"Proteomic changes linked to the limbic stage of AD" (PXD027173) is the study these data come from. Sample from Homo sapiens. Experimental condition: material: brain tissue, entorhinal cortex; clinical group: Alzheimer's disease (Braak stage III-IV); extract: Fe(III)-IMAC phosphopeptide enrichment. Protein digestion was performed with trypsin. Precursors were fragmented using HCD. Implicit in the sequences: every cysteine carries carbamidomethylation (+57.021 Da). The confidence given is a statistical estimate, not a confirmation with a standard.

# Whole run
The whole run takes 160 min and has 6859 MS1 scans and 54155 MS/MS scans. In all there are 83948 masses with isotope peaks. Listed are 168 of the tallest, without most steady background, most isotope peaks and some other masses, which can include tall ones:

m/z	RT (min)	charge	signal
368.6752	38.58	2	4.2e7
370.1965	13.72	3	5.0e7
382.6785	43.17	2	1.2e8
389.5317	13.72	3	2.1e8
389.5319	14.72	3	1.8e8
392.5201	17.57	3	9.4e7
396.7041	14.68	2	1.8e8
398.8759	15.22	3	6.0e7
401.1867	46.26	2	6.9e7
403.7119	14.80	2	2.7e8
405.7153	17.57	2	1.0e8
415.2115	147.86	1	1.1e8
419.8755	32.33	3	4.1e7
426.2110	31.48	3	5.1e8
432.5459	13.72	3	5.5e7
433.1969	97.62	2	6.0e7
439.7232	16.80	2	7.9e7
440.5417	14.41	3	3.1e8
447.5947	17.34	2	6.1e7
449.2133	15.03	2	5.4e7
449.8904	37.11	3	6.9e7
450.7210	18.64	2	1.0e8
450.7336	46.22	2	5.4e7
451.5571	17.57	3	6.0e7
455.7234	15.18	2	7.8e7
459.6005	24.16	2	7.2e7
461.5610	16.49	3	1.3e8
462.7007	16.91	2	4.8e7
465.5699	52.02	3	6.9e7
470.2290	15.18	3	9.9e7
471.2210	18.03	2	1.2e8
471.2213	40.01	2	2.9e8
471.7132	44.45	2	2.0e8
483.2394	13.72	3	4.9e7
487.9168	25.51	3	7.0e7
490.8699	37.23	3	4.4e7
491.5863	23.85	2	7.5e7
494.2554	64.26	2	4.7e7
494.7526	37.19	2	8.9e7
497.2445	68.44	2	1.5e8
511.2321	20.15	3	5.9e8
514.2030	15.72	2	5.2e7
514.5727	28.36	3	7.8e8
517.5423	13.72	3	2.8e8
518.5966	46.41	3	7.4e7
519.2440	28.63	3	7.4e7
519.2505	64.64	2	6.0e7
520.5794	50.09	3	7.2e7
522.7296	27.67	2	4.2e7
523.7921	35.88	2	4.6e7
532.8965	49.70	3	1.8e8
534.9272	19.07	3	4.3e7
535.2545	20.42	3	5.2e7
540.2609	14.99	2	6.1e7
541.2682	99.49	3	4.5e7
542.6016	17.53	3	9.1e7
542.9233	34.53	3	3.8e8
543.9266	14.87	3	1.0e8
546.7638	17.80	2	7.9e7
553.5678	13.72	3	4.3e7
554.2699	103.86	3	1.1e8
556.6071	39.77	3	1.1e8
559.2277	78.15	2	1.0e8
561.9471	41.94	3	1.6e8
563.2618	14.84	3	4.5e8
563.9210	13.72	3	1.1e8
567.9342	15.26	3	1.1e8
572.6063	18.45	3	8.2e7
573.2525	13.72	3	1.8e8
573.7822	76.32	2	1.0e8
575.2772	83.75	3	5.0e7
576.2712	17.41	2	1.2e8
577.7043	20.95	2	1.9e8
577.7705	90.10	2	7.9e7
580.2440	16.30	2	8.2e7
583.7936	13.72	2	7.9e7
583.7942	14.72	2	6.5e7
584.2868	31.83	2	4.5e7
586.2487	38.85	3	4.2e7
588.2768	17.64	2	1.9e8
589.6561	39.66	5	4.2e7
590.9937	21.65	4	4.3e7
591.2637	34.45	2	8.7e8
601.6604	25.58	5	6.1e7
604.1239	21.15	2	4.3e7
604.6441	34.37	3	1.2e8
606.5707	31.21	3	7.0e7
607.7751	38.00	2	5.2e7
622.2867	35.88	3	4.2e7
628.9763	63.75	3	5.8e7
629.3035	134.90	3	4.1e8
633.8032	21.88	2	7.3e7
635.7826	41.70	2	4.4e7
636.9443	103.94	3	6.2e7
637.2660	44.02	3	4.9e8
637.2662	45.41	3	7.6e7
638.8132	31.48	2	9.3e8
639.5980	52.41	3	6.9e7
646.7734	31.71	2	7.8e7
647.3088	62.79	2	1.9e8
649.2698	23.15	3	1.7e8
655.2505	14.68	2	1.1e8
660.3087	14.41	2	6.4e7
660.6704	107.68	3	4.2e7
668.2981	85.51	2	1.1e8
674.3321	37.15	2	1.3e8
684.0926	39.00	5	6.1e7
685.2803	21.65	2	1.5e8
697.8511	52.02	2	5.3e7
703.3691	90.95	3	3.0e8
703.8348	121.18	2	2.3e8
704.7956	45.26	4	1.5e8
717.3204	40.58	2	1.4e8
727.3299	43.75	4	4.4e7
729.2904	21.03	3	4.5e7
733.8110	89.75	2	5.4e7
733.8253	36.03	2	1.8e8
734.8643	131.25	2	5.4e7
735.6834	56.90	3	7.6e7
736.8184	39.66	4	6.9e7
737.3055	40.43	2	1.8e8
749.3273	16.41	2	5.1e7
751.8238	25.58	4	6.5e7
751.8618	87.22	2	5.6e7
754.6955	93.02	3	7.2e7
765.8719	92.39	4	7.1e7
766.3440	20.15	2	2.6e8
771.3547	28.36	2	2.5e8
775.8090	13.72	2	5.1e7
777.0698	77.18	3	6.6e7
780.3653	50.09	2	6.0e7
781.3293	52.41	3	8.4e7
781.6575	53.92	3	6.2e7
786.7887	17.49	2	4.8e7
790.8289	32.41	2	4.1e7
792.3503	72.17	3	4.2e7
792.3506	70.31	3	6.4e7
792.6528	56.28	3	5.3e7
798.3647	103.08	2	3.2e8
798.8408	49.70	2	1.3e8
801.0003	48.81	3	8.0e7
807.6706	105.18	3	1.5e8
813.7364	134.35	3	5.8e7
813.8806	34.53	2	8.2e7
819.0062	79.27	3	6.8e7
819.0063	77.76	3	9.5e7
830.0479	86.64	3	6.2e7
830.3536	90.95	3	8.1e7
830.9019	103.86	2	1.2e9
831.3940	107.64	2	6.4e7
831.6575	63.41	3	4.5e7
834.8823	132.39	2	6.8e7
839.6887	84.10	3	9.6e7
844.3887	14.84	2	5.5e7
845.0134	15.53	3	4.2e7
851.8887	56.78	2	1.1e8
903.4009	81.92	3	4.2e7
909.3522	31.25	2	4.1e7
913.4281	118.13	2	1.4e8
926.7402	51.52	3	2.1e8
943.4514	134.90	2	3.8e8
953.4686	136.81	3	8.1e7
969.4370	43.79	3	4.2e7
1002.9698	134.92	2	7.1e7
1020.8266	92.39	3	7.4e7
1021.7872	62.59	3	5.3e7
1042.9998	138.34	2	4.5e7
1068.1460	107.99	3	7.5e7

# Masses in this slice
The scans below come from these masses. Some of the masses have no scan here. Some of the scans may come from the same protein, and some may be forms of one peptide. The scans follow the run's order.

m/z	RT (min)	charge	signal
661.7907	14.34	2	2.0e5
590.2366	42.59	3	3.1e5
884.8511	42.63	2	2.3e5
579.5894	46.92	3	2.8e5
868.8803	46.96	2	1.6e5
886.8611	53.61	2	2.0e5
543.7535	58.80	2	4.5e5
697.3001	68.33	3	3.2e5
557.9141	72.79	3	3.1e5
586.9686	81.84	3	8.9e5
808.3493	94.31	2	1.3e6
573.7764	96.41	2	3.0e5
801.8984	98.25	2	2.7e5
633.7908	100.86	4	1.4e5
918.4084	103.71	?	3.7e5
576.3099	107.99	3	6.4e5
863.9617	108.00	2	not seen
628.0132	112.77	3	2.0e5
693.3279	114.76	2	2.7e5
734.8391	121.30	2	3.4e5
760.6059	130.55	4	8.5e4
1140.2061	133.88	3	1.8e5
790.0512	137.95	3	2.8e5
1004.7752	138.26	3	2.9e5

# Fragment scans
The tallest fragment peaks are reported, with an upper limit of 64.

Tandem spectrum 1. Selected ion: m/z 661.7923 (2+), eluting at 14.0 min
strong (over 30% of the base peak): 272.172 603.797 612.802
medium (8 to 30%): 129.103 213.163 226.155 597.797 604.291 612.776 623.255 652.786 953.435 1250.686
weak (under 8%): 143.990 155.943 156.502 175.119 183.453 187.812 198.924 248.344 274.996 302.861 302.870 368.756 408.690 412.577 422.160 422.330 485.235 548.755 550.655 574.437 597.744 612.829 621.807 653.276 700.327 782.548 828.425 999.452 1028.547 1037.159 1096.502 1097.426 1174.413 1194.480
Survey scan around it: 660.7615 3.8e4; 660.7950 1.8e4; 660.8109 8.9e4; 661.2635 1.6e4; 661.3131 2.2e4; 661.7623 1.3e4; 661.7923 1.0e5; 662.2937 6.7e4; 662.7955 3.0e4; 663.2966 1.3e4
Peak labels: {"175.12": "y1 +R", "272.17": "y2 +P", "623.26": "y5 +PSS(ph)", "1097.43": "y10", "1194.48": "y11 +P", "597.74": "y11 2+", "226.16": "b2 +KP", "485.24": "b5 +SGD", "700.33": "b7 +SQ", "999.45": "y10-H3PO4", "1096.50": "y11-H3PO4", "548.76": "y11-H3PO4 2+", "953.44": "b10-H3PO4", "612.80": "precursor-H3PO4 2+", "652.79": "precursor-H2O 2+", "653.28": "precursor-NH3 2+"}
Plausible peptides: {"KPSGDSQPSS(ph)PR": "high"}

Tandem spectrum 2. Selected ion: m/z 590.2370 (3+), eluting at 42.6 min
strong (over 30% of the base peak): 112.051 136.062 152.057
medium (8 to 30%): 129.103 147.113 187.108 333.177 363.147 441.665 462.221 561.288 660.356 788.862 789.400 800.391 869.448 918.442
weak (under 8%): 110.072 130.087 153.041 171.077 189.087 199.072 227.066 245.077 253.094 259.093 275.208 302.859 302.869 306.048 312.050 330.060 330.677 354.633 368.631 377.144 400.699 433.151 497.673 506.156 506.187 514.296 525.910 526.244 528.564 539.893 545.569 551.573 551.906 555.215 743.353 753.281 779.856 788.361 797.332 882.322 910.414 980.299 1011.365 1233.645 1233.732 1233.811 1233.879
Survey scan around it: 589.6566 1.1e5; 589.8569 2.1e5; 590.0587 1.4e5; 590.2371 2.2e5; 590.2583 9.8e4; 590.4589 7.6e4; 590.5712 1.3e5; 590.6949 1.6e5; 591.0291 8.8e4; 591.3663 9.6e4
Peak labels: {"147.11": "y1 +K", "333.18": "y3 +GE", "462.22": "y4 +E", "561.29": "y5 +V", "660.36": "y6 +V", "789.40": "y7 +E", "918.44": "y8 +E", "253.09": "b2 +DH", "555.22": "b5 +SSQ", "980.30": "b8 +S(ph)EE", "129.10": "y1-H2O", "130.09": "y1-NH3", "753.28": "b7-H3PO4", "377.14": "b7-H3PO4 2+", "882.32": "b8-H3PO4", "441.67": "b8-H3PO4 2+", "1011.37": "b9-H3PO4", "506.19": "b9-H3PO4 2+", "110.07": "imm. H"}
Plausible peptides: {"DHSSQS(ph)EEEVVEGEK": "high", "DHSS(ph)QSEEEVVEGEK": "very low", "DHS(ph)SQSEEEVVEGEK": "very low"}
Localization is not certain.

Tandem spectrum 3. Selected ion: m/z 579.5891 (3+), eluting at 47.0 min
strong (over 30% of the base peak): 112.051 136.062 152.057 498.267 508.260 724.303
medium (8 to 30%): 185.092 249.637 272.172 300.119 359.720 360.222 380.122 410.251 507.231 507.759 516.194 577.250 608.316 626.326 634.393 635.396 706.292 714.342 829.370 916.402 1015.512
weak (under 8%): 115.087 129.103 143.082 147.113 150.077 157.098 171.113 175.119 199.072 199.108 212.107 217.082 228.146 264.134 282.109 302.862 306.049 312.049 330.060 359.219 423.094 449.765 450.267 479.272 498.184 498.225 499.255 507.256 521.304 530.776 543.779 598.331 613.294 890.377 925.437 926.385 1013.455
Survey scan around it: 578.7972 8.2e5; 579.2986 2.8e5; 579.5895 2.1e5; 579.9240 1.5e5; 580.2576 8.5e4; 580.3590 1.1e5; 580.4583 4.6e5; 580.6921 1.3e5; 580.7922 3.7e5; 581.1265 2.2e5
Peak labels: {"175.12": "y1 +R", "272.17": "y2 +P", "498.27": "y4 +PE", "249.64": "y4 2+", "613.29": "y5 +D", "714.34": "y6 +T", "829.37": "y7 +D", "916.40": "y8 +S", "1013.46": "y9 +P", "507.23": "y9 2+", "228.15": "b2 +RA", "724.30": "b6", "498.23": "y9-H2O 2+", "410.25": "b4-H3PO4", "577.25": "b5-H2O", "626.33": "b6-H3PO4", "706.29": "b6-H2O", "890.38": "b8-H2O", "925.44": "b9-H3PO4", "282.11": "PSD-H2O internal", "300.12": "PSD internal", "516.19": "PSDTD internal"}
Plausible peptides: {"RAS(ph)ISEPSDTDPEPR": "very high"}

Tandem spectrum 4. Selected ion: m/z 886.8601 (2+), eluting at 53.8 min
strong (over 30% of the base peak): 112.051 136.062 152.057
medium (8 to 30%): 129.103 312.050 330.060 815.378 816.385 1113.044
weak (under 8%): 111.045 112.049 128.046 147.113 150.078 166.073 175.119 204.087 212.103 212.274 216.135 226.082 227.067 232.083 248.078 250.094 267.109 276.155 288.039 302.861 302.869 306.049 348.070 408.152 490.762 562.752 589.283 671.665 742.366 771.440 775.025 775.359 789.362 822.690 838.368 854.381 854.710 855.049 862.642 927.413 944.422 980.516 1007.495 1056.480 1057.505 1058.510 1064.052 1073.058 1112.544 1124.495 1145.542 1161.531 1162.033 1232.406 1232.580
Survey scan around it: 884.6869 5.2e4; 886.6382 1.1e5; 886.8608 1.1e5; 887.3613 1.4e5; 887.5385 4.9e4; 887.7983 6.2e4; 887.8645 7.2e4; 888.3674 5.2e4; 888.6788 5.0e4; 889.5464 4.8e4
Peak labels: {"147.11": "y1 +K", "276.16": "y2 +E", "589.28": "y5 +PDT", "815.38": "y7 +PE", "944.42": "y8 +E", "1057.51": "y9 +L", "129.10": "y1-H2O", "816.39": "y7 isotope"}
Plausible peptides: {"EGSTS(ph)SSLEPEPDTEK": "very low", "EGSTSSS(ph)LEPEPDTEK": "very low", "EGSTSS(ph)SLEPEPDTEK": "very low", "EGST(ph)SSSLEPEPDTEK": "very low"}
Localization is not certain.

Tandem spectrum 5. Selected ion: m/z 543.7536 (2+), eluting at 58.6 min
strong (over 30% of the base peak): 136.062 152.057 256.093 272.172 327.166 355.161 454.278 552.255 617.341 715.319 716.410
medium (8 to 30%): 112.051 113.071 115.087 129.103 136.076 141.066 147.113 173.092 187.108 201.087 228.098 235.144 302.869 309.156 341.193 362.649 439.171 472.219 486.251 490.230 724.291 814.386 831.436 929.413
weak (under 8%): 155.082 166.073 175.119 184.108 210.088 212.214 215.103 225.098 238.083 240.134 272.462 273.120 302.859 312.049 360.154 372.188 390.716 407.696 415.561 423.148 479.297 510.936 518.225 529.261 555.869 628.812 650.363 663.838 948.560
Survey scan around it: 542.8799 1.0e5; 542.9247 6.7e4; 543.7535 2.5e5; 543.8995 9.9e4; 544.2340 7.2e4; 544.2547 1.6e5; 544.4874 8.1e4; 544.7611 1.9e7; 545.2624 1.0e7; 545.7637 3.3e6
Peak labels: {"175.12": "y1 +R", "272.17": "y2 +P", "439.17": "y3 +S(ph)", "552.26": "y4 +L", "715.32": "y5 +Y", "173.09": "b2 +AT", "372.19": "b4 +AQ", "341.19": "y3-H3PO4", "454.28": "y4-H3PO4", "617.34": "y5-H3PO4", "155.08": "b2-H2O", "355.16": "b4-NH3", "518.23": "b5-NH3", "136.08": "imm. Y"}
Plausible peptides: {"ATAQYLS(ph)PR": "very high"}

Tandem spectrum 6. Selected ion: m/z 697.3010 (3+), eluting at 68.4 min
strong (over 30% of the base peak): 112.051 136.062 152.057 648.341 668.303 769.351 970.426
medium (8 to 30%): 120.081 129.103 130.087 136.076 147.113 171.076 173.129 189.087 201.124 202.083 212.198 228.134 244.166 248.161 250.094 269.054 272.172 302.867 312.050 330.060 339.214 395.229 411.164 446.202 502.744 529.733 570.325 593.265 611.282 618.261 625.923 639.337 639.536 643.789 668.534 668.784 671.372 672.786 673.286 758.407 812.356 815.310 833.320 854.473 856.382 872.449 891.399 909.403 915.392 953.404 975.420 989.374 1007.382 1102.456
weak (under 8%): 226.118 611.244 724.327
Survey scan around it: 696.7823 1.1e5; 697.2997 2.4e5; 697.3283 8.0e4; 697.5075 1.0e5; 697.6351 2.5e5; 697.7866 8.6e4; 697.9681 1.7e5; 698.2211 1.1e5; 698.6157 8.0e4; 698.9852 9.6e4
Peak labels: {"147.11": "y1 +K", "244.17": "y2 +P", "411.16": "y3 +S(ph)", "611.28": "y5 +SL", "668.30": "y6 +G", "769.35": "y7 +T", "856.38": "y8 +S", "970.43": "y9 +N", "269.05": "b2 +ST(ph)", "833.32": "b8", "1007.38": "b10 +SS", "129.10": "y1-H2O", "130.09": "y1-NH3", "593.27": "y5-H2O", "570.33": "y6-H3PO4", "671.37": "y7-H3PO4", "758.41": "y8-H3PO4", "872.45": "y9-H3PO4", "953.40": "y9-NH3", "171.08": "b2-H3PO4", "815.31": "b8-H2O", "909.40": "b10-H3PO4", "989.37": "b10-H2O", "1102.46": "b11-H2O"}
Plausible peptides: {"ST(ph)PSHGSVSSLNSTGSLS(ph)PK": "low", "STPS(ph)HGSVSSLNSTGSLS(ph)PK": "very low", "STPSHGS(ph)VSSLNSTGSLS(ph)PK": "very low", "S(ph)TPSHGSVSSLNSTGSLS(ph)PK": "very low"}
Localization is not certain.

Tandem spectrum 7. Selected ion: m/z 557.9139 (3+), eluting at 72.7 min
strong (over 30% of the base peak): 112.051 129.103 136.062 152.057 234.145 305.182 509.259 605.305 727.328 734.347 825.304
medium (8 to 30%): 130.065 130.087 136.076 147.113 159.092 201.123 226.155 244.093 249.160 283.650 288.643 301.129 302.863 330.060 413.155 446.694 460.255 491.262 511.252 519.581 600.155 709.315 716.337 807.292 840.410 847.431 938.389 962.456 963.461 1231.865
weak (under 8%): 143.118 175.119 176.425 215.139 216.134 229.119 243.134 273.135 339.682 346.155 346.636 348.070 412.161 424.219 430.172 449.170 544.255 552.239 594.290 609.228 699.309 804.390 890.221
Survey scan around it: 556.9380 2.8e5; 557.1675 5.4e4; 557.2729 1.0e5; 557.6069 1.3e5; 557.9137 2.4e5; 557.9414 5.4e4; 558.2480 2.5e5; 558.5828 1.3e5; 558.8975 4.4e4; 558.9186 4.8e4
Peak labels: {"147.11": "y1 +K", "234.15": "y2 +S", "305.18": "y3 +A", "491.26": "y4 +W", "605.31": "y5 +N", "734.35": "y6 +E", "847.43": "y7 +I", "424.22": "y7 2+", "962.46": "y8 +D", "226.16": "b2 +KP", "609.23": "b5 +S(ph)SE", "825.30": "b7 +TD", "413.16": "b7 2+", "938.39": "b8 +I", "129.10": "y1-H2O", "130.09": "y1-NH3", "216.13": "y2-H2O", "716.34": "y6-H2O", "511.25": "b5-H3PO4", "346.64": "b6-H2O 2+", "727.33": "b7-H3PO4", "807.29": "b7-H2O", "840.41": "b8-H3PO4", "552.24": "precursor-NH3 3+", "201.12": "DI-CO internal", "215.14": "IE-CO internal", "229.12": "DI internal", "243.13": "IE internal", "244.09": "EN internal", "273.14": "NW-CO internal", "301.13": "NW internal", "412.16": "ENW-H2O internal", "430.17": "ENW internal", "159.09": "imm. W", "963.46": "y8 isotope"}
Plausible peptides: {"KPS(ph)SETDIENWASK": "moderate", "KPSS(ph)ETDIENWASK": "very low"}
Localization is not certain.

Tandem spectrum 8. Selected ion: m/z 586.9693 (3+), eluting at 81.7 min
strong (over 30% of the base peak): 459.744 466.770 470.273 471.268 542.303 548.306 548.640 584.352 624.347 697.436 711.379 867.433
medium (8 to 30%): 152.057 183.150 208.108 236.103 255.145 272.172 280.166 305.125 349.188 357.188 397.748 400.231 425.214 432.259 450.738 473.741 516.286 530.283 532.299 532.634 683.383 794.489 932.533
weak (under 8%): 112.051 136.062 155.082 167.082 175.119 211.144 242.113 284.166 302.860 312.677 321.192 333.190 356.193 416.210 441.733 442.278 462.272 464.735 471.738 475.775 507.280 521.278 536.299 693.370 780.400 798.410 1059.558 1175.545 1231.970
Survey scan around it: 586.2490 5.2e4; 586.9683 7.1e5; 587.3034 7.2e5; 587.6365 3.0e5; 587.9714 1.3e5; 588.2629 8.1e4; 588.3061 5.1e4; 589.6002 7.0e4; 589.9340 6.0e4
Peak labels: {"175.12": "y1 +R", "272.17": "y2 +P", "400.23": "y3 +Q", "471.27": "y4 +A", "584.35": "y5 +L", "697.44": "y6 +L", "794.49": "y7 +P", "397.75": "y7 2+", "357.19": "b3 +RAE", "470.27": "b4 +L", "284.17": "b5 2+ +P", "624.35": "b6 +G", "312.68": "b6 2+", "711.38": "b7 +S", "356.19": "b7 2+", "798.41": "b8 +S", "1175.55": "b11 +S(ph)PL", "255.15": "y2-NH3", "432.26": "y8-H3PO4 2+", "475.78": "y9-H3PO4 2+", "693.37": "b7-H2O", "780.40": "b8-H2O", "867.43": "b9-H3PO4", "442.28": "a4", "683.38": "a7", "155.08": "PG internal", "183.15": "LP-CO internal", "211.14": "LP internal", "242.11": "PGS internal"}
Plausible peptides: {"RAELPGSSS(ph)PLLAQPR": "very high"}

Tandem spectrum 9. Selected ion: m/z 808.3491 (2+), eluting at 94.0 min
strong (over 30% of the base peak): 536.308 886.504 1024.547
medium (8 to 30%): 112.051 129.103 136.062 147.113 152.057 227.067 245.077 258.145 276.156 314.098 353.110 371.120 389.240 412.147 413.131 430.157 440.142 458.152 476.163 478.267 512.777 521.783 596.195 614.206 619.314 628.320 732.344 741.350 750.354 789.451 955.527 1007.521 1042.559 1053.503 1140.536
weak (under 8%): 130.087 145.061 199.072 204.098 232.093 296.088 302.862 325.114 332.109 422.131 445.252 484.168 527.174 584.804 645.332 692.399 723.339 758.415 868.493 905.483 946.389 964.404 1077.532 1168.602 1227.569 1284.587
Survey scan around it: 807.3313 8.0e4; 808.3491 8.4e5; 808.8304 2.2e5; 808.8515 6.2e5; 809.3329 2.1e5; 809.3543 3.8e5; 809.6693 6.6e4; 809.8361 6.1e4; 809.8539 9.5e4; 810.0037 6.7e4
Peak labels: {"147.11": "y1 +K", "276.16": "y2 +E", "389.24": "y3 +L", "536.31": "y4 +F", "692.40": "y6 +GV", "789.45": "y7 +P", "886.50": "y8 +P", "1053.50": "y9 +S(ph)", "1140.54": "y10 +S", "1227.57": "y11 +S", "1284.59": "y12 +G", "245.08": "b2 +ED", "332.11": "b3 +S", "476.16": "b5 +GS", "129.10": "y1-H2O", "130.09": "y1-NH3", "258.15": "y2-H2O", "868.49": "y8-H2O", "955.53": "y9-H3PO4", "478.27": "y9-H3PO4 2+", "1042.56": "y10-H3PO4", "521.78": "y10-H3PO4 2+", "227.07": "b2-H2O", "314.10": "b3-H2O", "371.12": "b4-H2O", "458.15": "b5-H2O", "145.06": "SG internal", "232.09": "SGS internal"}
Plausible peptides: {"EDSGSSS(ph)PPGVFLEK": "very high"}

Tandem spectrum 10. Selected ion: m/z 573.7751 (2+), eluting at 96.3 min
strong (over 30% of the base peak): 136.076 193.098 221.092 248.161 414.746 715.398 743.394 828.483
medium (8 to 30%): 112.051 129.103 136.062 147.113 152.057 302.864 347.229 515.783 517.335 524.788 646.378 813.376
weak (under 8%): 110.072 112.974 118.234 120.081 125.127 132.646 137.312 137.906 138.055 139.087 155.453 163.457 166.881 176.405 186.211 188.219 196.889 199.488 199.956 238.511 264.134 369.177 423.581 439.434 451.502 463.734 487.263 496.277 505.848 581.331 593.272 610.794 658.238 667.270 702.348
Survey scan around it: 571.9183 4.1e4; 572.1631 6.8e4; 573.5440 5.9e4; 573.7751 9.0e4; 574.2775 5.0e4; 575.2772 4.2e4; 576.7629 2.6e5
Peak labels: {"147.11": "y1 +K", "248.16": "y2 +T", "347.23": "y3 +V", "517.34": "y5 +GL", "646.38": "y6 +E", "813.38": "y7 +S(ph)", "463.73": "y8 2+ +L", "221.09": "b2 +GY", "129.10": "y1-H2O", "715.40": "y7-H3PO4", "828.48": "y8-H3PO4", "414.75": "y8-H3PO4 2+", "496.28": "y9-H3PO4 2+", "702.35": "b7-H3PO4", "193.10": "a2", "524.79": "precursor-H3PO4 2+", "136.08": "imm. Y"}
Plausible peptides: {"GYLS(ph)EGLVTK": "very high"}

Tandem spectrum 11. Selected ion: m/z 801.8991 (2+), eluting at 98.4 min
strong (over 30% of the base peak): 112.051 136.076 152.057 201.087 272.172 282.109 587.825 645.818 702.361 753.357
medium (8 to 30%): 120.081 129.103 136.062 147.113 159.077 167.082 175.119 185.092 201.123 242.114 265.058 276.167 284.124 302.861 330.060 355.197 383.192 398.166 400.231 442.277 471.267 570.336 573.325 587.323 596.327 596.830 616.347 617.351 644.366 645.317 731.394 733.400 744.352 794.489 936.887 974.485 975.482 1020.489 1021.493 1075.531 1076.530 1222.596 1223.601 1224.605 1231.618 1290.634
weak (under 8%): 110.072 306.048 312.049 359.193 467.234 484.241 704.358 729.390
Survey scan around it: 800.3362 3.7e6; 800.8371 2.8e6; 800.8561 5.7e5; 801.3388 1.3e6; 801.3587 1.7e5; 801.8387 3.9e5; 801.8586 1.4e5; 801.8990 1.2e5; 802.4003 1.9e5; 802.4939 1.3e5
Compared with scan 8, this peptide measures about 156.10 Da lighter. Recurring here: scan 8's y1, y2, y3, y4 and y7. Shifted by that mass: scan 8's b3 to 201.09 (b2 here).
Peak labels: {"175.12": "y1 +R", "272.17": "y2 +P", "400.23": "y3 +Q", "471.27": "y4 +A", "794.49": "y7 +PLL", "645.32": "y12 2+", "201.09": "b2 +AE", "596.33": "y12-H3PO4 2+"}
Plausible peptides: {"AELPGSSS(ph)PLLAQPR": "low", "AELPGSS(ph)SPLLAQPR": "very low", "AELPGS(ph)SSPLLAQPR": "very low"}
Localization is not certain.

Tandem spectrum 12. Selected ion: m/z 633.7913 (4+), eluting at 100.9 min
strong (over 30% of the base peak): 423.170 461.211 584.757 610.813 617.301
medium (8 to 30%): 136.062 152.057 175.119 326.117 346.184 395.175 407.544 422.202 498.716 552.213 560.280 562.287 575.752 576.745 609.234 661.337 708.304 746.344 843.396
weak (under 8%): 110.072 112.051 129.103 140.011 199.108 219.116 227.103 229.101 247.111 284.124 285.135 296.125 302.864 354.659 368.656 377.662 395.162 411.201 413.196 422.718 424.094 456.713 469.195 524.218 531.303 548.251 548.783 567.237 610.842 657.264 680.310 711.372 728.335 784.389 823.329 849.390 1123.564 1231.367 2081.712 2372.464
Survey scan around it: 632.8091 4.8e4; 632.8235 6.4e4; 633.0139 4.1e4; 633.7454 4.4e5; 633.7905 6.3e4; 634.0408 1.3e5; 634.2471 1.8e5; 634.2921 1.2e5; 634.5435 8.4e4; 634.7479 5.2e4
Peak labels: {"175.12": "y1 +R", "531.30": "y4 +WAV", "1123.56": "y10", "562.29": "y10 2+", "610.81": "y11 2+ +P", "407.54": "y11 3+", "661.34": "y12 2+ +T", "784.39": "y14 2+ +M(ox)V", "285.14": "b2 +FH", "657.26": "b6-H3PO4", "377.66": "b7-H3PO4 2+", "110.07": "imm. H"}
Plausible peptides: {"FHDTSS(ph)PLM(ox)VTPPSAEAHWAVR": "moderate", "FHDTS(ph)SPLM(ox)VTPPSAEAHWAVR": "very low", "FHDT(ph)SSPLM(ox)VTPPSAEAHWAVR": "very low"}
Localization is not certain.

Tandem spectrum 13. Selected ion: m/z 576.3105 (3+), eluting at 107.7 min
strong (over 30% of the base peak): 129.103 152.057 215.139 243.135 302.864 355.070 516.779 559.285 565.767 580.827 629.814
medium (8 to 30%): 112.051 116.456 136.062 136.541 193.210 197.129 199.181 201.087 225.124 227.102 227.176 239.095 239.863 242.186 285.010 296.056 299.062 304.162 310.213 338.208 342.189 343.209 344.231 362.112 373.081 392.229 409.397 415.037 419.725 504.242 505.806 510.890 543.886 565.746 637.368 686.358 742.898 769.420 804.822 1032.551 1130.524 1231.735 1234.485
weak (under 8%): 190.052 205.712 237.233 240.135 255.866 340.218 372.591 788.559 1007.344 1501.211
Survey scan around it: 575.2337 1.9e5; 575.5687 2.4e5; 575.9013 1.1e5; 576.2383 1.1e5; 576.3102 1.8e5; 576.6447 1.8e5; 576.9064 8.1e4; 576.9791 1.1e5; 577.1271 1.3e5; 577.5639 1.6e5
Peak labels: {"343.21": "y3 +APR", "559.29": "y5 +SE", "769.42": "y7 +PI", "1130.52": "y10 +PPS(ph)", "565.77": "y10 2+", "629.81": "y11 2+ +K", "686.36": "y12 2+ +L", "742.90": "y13 2+ +I", "243.14": "b2 +EL", "419.73": "y8-H3PO4 2+", "1032.55": "y10-H3PO4", "516.78": "y10-H3PO4 2+", "580.83": "y11-H3PO4 2+", "637.37": "y12-H3PO4 2+", "225.12": "b2-H2O", "338.21": "b3-H2O", "215.14": "a2", "199.18": "LI-CO internal", "201.09": "EA internal", "227.18": "LI internal", "242.19": "LK internal", "362.11": "PPS(ph) internal"}
Plausible peptides: {"ELILKPPS(ph)PISEAPR": "very high"}

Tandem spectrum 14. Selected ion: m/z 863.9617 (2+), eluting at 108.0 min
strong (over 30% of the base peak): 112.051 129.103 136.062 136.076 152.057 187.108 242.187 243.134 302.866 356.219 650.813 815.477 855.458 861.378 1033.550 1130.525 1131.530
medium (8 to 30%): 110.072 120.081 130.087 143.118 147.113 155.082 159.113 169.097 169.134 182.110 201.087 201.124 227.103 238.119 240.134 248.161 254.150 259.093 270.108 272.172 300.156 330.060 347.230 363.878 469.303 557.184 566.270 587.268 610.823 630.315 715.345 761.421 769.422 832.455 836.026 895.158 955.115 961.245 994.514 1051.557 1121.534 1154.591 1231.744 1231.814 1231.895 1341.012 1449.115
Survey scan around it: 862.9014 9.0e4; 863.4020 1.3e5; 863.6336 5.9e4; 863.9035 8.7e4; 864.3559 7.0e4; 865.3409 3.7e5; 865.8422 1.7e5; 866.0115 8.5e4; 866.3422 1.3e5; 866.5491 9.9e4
The same neutral mass as scan 13, in a different charge state and at about the same time. Recurring here: that scan's b2, y7 and y10.
Peak labels: {"272.17": "y2 +PR", "769.42": "y7", "1130.53": "y10 +PPS(ph)", "243.13": "b2 +EL", "356.22": "b3 +I", "469.30": "b4 +L"}
Plausible peptides: {"ELILKPPS(ph)PISEAPR": "moderate"}

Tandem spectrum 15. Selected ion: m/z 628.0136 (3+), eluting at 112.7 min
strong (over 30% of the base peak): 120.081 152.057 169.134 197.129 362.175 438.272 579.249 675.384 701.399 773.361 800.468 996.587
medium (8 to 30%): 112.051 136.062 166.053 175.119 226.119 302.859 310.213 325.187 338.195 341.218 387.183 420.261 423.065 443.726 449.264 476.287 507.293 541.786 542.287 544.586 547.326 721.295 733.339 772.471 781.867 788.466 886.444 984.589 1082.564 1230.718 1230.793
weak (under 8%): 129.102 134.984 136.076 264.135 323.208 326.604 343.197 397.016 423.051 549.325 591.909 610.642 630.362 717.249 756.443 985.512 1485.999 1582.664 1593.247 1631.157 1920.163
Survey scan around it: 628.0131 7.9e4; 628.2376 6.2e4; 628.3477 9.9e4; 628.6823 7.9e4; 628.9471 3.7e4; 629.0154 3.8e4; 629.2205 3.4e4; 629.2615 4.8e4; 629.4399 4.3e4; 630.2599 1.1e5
Peak labels: {"341.22": "y3 +PPK", "438.27": "y4 +P", "773.36": "y7 +PAS(ph)", "387.18": "y7 2+", "886.44": "y8 +L", "443.73": "y8 2+", "985.51": "y9 +V", "1082.56": "y10 +P", "541.79": "y10 2+", "476.29": "b4", "630.36": "b6 +PG", "701.40": "b7 +A", "800.47": "b8 +V", "449.26": "b9 2+ +P", "996.59": "b10 +V", "129.10": "y1-H2O", "323.21": "y3-H2O", "420.26": "y4-H2O", "507.29": "y5-H3PO4", "675.38": "y7-H3PO4", "338.20": "y7-H3PO4 2+", "788.47": "y8-H3PO4", "984.59": "y10-H3PO4", "772.47": "a8", "169.13": "VP-CO internal", "197.13": "VP internal", "226.12": "PGA internal", "310.21": "PVL internal", "325.19": "PGAV internal", "120.08": "imm. F", "542.29": "y10 2+ isotope"}
Plausible peptides: {"KTVFPGAVPVLPAS(ph)PPPK": "very high"}

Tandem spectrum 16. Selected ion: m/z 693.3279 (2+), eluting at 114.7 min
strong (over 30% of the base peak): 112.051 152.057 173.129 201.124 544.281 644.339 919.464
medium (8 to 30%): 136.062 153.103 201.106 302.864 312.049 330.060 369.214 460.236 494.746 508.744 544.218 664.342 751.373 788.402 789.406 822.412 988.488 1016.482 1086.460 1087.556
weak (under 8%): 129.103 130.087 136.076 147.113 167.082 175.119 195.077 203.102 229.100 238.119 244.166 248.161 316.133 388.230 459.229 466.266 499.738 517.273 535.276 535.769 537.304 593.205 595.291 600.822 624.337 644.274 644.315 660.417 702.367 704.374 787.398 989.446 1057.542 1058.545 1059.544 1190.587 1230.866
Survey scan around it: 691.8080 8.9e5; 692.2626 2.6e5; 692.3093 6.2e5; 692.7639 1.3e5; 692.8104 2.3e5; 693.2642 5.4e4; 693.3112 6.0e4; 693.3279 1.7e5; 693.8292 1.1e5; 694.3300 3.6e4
Peak labels: {"175.12": "y1 +R", "388.23": "y3 +NV", "517.27": "y4 +E", "664.34": "y5 +F", "751.37": "y6 +S", "822.41": "y7 +A", "919.46": "y8 +P", "460.24": "y8 2+", "1086.46": "y9 +S(ph)", "201.12": "b2 +SL", "988.49": "y9-H3PO4", "494.75": "y9-H3PO4 2+", "1087.56": "y10-H3PO4", "544.28": "y10-H3PO4 2+", "600.82": "y11-H3PO4 2+", "369.21": "b4-H3PO4", "466.27": "b5-H3PO4", "537.30": "b6-H3PO4", "624.34": "b7-H3PO4", "173.13": "a2", "644.34": "precursor-H3PO4 2+"}
Plausible peptides: {"SLVS(ph)PASFENVR": "very high"}

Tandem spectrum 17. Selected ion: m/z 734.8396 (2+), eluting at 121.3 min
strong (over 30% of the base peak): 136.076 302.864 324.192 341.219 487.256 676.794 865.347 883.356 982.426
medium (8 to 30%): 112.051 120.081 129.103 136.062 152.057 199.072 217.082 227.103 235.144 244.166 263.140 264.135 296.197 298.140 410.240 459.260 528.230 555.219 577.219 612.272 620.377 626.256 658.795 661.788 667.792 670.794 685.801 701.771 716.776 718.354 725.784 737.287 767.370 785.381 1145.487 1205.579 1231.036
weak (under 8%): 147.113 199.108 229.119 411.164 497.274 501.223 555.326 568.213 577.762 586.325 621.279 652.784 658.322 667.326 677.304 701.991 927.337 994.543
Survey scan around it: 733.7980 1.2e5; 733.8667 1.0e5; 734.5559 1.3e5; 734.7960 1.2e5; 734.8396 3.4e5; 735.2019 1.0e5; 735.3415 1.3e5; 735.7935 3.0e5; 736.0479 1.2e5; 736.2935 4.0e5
Peak labels: {"147.11": "y1 +K", "244.17": "y2 +P", "411.16": "y3 +S(ph)", "555.22": "y5 +GS", "626.26": "y6 +A", "883.36": "y8 +EQ", "982.43": "y9 +V", "1145.49": "y10 +Y", "324.19": "b3 +(pyro)-QLV", "487.26": "b4 +Y", "586.33": "b5 +V", "129.10": "y1-H2O", "737.29": "y7-NH3", "785.38": "y8-H3PO4", "865.35": "y8-H2O", "296.20": "a3", "459.26": "a4", "136.08": "imm. Y"}
Plausible peptides: {"(pyro)-QLVYVEQAGSS(ph)PK": "very high"}

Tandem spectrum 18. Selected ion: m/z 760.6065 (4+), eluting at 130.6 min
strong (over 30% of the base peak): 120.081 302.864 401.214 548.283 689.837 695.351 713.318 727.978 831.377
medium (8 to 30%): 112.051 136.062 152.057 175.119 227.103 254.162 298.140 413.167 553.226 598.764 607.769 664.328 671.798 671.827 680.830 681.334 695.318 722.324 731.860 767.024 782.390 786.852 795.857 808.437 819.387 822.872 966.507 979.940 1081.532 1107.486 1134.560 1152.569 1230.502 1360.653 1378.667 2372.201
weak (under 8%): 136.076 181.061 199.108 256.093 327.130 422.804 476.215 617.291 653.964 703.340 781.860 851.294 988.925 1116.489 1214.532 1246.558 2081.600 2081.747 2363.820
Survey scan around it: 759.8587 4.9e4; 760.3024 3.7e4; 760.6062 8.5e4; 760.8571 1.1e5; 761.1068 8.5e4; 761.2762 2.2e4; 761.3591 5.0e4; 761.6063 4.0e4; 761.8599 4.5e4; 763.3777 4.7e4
Peak labels: {"175.12": "y1 +R", "401.21": "y3 +PE", "548.28": "y4 +F", "695.35": "y5 +F", "808.44": "y6 +I", "966.51": "y8 +GT", "1081.53": "y9 +D", "1152.57": "y10 +A", "1378.67": "y12 +PE", "689.84": "y12 2+", "254.16": "b2 +RP", "1214.53": "b11", "607.77": "b11 2+", "671.80": "b12 2+ +Q", "722.32": "b13 2+ +T", "795.86": "b14 2+ +F", "831.38": "b15 2+ +A", "979.94": "b18 2+ +PEA", "1116.49": "b21 2+ +DGT", "1246.56": "b23 2+ +IF", "1134.56": "y10-H2O", "1360.65": "y12-H2O", "680.83": "y12-H2O 2+", "819.39": "b8-H3PO4", "598.76": "b11-H2O 2+", "713.32": "b13-H2O 2+", "786.85": "b14-H2O 2+", "782.39": "b15-H3PO4 2+", "1107.49": "b21-H2O 2+", "199.11": "PE-CO internal", "227.10": "PE internal", "298.14": "APE internal", "413.17": "PEAD internal", "120.08": "imm. F", "681.33": "y12-H2O 2+ isotope"}
Plausible peptides: {"RPSGSQHS(ph)PSLQTFAPEADGTIFFPER": "low", "RPS(ph)GSQHSPSLQTFAPEADGTIFFPER": "very low", "RPSGS(ph)QHSPSLQTFAPEADGTIFFPER": "very low"}
Localization is not certain.

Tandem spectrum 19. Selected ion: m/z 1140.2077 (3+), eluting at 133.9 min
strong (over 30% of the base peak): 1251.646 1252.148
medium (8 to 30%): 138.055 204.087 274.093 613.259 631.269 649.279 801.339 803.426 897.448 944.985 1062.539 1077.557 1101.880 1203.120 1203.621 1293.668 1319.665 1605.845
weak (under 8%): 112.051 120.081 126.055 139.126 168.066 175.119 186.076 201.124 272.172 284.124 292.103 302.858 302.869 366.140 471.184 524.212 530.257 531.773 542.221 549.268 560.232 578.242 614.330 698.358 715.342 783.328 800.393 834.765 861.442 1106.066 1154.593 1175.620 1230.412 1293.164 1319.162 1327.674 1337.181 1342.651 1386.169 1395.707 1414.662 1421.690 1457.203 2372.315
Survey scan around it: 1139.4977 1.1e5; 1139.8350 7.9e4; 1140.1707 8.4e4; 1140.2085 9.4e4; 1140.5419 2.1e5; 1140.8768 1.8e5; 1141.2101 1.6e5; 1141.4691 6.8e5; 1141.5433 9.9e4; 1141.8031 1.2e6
Peak labels: {"715.34": "y6", "1062.54": "y9 +PLH", "531.77": "y9 2+", "1175.62": "y10 +L", "1395.71": "y12 +GY", "698.36": "y12 2+", "1605.85": "y14 +PL", "803.43": "y14 2+", "944.99": "y17 2+ +PAD", "1077.56": "y20 2+ +PPA", "1106.07": "y21 2+ +G", "1154.59": "y22 2+ +P", "1203.12": "y23 2+ +P", "1251.65": "y24 2+ +P", "578.24": "b7", "649.28": "b8 +A", "1293.16": "y25-H3PO4 2+", "560.23": "b7-H2O", "631.27": "b8-H2O", "284.12": "PAD internal", "549.27": "PPAPAD internal", "1203.62": "y23 2+ isotope", "1252.15": "y24 2+ isotope", "1293.67": "y25-H3PO4 2+ isotope"}
Plausible peptides: {"SSSSSAAAST(ph)PPPGPPAPADPLGYLPLHGGYQYK": "high"}

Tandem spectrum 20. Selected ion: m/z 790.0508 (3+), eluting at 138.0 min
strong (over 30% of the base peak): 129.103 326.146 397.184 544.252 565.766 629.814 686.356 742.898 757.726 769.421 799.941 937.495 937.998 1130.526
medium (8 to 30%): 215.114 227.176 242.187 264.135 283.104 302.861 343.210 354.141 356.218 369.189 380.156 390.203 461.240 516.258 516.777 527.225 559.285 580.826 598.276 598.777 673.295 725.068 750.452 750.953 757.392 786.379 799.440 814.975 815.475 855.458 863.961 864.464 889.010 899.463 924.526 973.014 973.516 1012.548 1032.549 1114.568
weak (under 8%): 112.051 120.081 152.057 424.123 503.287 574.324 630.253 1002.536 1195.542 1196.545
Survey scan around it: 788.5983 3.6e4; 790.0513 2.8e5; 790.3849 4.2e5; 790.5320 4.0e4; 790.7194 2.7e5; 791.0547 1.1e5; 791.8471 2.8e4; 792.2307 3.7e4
Compared with scan 13, this peptide measures about 641.22 Da heavier. The peaks in common include scan 13's y3, y5, y7, y10, y10 2+, y11 2+, y12 2+ and y13 2+.
Peak labels: {"343.21": "y3 +APR", "559.29": "y5 +SE", "769.42": "y7 +PI", "1130.53": "y10 +PPS(ph)", "565.77": "y10 2+", "629.81": "y11 2+ +K", "686.36": "y12 2+ +L", "742.90": "y13 2+ +I", "799.44": "y14 2+ +L", "863.96": "y15 2+ +E", "937.50": "y16 2+ +F", "973.01": "y17 2+ +A", "424.12": "b4", "1032.55": "y10-H3PO4", "516.78": "y10-H3PO4 2+", "580.83": "y11-H3PO4 2+", "750.45": "y14-H3PO4 2+", "814.98": "y15-H3PO4 2+", "326.15": "b4-H3PO4", "397.18": "b5-H3PO4", "544.25": "b6-H3PO4", "673.30": "b7-H3PO4", "786.38": "b8-H3PO4", "899.46": "b9-H3PO4", "1012.55": "b10-H3PO4", "757.39": "precursor-H3PO4 3+", "227.18": "LI internal", "242.19": "LK internal", "356.22": "ELI internal", "390.20": "FEL internal", "461.24": "AFEL internal", "503.29": "FELI internal", "120.08": "imm. F", "750.95": "y14-H3PO4 2+ isotope", "799.94": "y14 2+ isotope", "815.48": "y15-H3PO4 2+ isotope", "864.46": "y15 2+ isotope", "938.00": "y16 2+ isotope", "973.52": "y17 2+ isotope"}
Plausible peptides: {"AS(ph)GQAFELILKPPS(ph)PISEAPR": "very high"}

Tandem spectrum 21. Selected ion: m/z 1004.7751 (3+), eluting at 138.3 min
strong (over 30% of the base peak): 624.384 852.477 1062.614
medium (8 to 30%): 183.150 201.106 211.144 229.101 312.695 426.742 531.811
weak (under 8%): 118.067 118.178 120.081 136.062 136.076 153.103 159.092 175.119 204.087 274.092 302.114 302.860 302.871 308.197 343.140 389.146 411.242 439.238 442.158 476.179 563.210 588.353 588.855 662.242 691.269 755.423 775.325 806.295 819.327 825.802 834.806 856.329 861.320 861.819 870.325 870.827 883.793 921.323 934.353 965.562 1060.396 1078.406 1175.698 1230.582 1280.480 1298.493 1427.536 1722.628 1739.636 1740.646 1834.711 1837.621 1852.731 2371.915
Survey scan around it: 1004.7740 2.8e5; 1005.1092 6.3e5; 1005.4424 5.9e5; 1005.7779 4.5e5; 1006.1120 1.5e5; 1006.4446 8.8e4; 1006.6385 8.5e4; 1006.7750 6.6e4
Peak labels: {"175.12": "y1 +R", "624.38": "y6", "312.70": "y6 2+", "755.42": "y7 +M", "852.48": "y8 +P", "426.74": "y8 2+", "965.56": "y9 +L", "1062.61": "y10 +P", "531.81": "y10 2+", "1175.70": "y11 +L", "588.35": "y11 2+", "476.18": "b4", "563.21": "b5 +S", "691.27": "b6 +Q", "819.33": "b7 +Q", "934.35": "b8 +D", "1078.41": "b10 +GS", "1298.49": "b12 +GY", "1427.54": "b13 +E", "1837.62": "b17", "343.14": "b3-H2O", "1060.40": "b10-H2O", "1280.48": "b12-H2O", "1739.64": "b17-H3PO4", "1852.73": "b18-H3PO4", "2371.92": "b22-NH3", "183.15": "LP-CO internal", "201.11": "PM-CO internal", "211.14": "LP internal", "229.10": "PM internal", "302.11": "WD internal", "308.20": "PLP internal", "389.15": "SWD internal", "439.24": "PLPM internal", "136.08": "imm. Y", "159.09": "imm. W", "588.86": "y11 2+ isotope", "1740.65": "b17-H3PO4 isotope"}
Plausible peptides: {"SSWDSQQDGSGYES(ph)DGALPLPMPGPVVR": "very high"}

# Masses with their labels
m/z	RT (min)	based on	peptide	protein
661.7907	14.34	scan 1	KPSGDSQPSS(ph)PR	ARHGAP39
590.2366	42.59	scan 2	DHSSQS(ph)EEEVVEGEK (site uncertain)	BNIP3L
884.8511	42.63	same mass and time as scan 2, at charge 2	DHSSQS(ph)EEEVVEGEK (site uncertain)	BNIP3L
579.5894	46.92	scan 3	RAS(ph)ISEPSDTDPEPR	STK11IP
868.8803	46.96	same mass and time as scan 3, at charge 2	RAS(ph)ISEPSDTDPEPR	STK11IP
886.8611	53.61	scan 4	EGSTS(ph)SSLEPEPDTEK (site uncertain)	ARHGAP39
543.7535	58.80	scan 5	ATAQYLS(ph)PR	STK11IP
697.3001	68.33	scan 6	ST(ph)PSHGSVSSLNSTGSLS(ph)PK (site uncertain)	EPS15L1
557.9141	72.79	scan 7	KPS(ph)SETDIENWASK (site uncertain)	ARHGAP39
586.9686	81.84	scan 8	RAELPGSSS(ph)PLLAQPR	ARHGAP39
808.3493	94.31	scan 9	EDSGSSS(ph)PPGVFLEK	ARHGAP39
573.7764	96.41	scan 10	GYLS(ph)EGLVTK	MAPK4
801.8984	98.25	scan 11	AELPGSSS(ph)PLLAQPR (site uncertain)	ARHGAP39
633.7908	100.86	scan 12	FHDTSS(ph)PLM(ox)VTPPSAEAHWAVR (site uncertain)	EPS15L1
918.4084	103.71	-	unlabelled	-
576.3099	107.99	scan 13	ELILKPPS(ph)PISEAPR	STMN2
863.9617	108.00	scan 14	ELILKPPS(ph)PISEAPR (uncertain)	STMN2, if the peptide is right
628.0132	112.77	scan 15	KTVFPGAVPVLPAS(ph)PPPK	EPS15L1
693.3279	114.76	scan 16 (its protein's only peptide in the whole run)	SLVS(ph)PASFENVR	RAC1 (or a close relative) (rests on one peptide)
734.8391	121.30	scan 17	(pyro)-QLVYVEQAGSS(ph)PK	ARHGAP39
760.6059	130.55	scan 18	RPSGSQHS(ph)PSLQTFAPEADGTIFFPER (site uncertain)	ARHGAP39
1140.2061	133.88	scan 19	SSSSSAAAST(ph)PPPGPPAPADPLGYLPLHGGYQYK	RBM15B
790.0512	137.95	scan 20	AS(ph)GQAFELILKPPS(ph)PISEAPR	STMN2
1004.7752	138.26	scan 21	SSWDSQQDGSGYES(ph)DGALPLPMPGPVVR	ARHGAP39

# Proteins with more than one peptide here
- Scans 1, 4, 7, 8, 9, 11, 17, 18 and 21: 9 peptides of Rho GTPase-activating protein 39 (ARHGAP39, Q9C0H5). These scans cover residues 133-148, 167-181, 244-270, 278-305, 397-409, 574-601 and 687-700 of its 1083 residues.
- Scans 3 and 5: 2 peptides of Serine/threonine-protein kinase 11-interacting protein (STK11IP, Q8N1F8). These scans cover residues 300-308 and 385-399 of its 1088 residues.
- Scans 6, 12 and 15: 3 peptides of Epidermal growth factor receptor substrate 15-like 1 (EPS15L1, Q9UBC2). These scans cover residues 103-124, 216-233 and 238-257 of its 864 residues.
- Scans 13 and 20: 2 peptides of Stathmin-2 (STMN2, Q93045). These scans cover residues 49-69 of its 179 residues. Scan 14 may belong here too.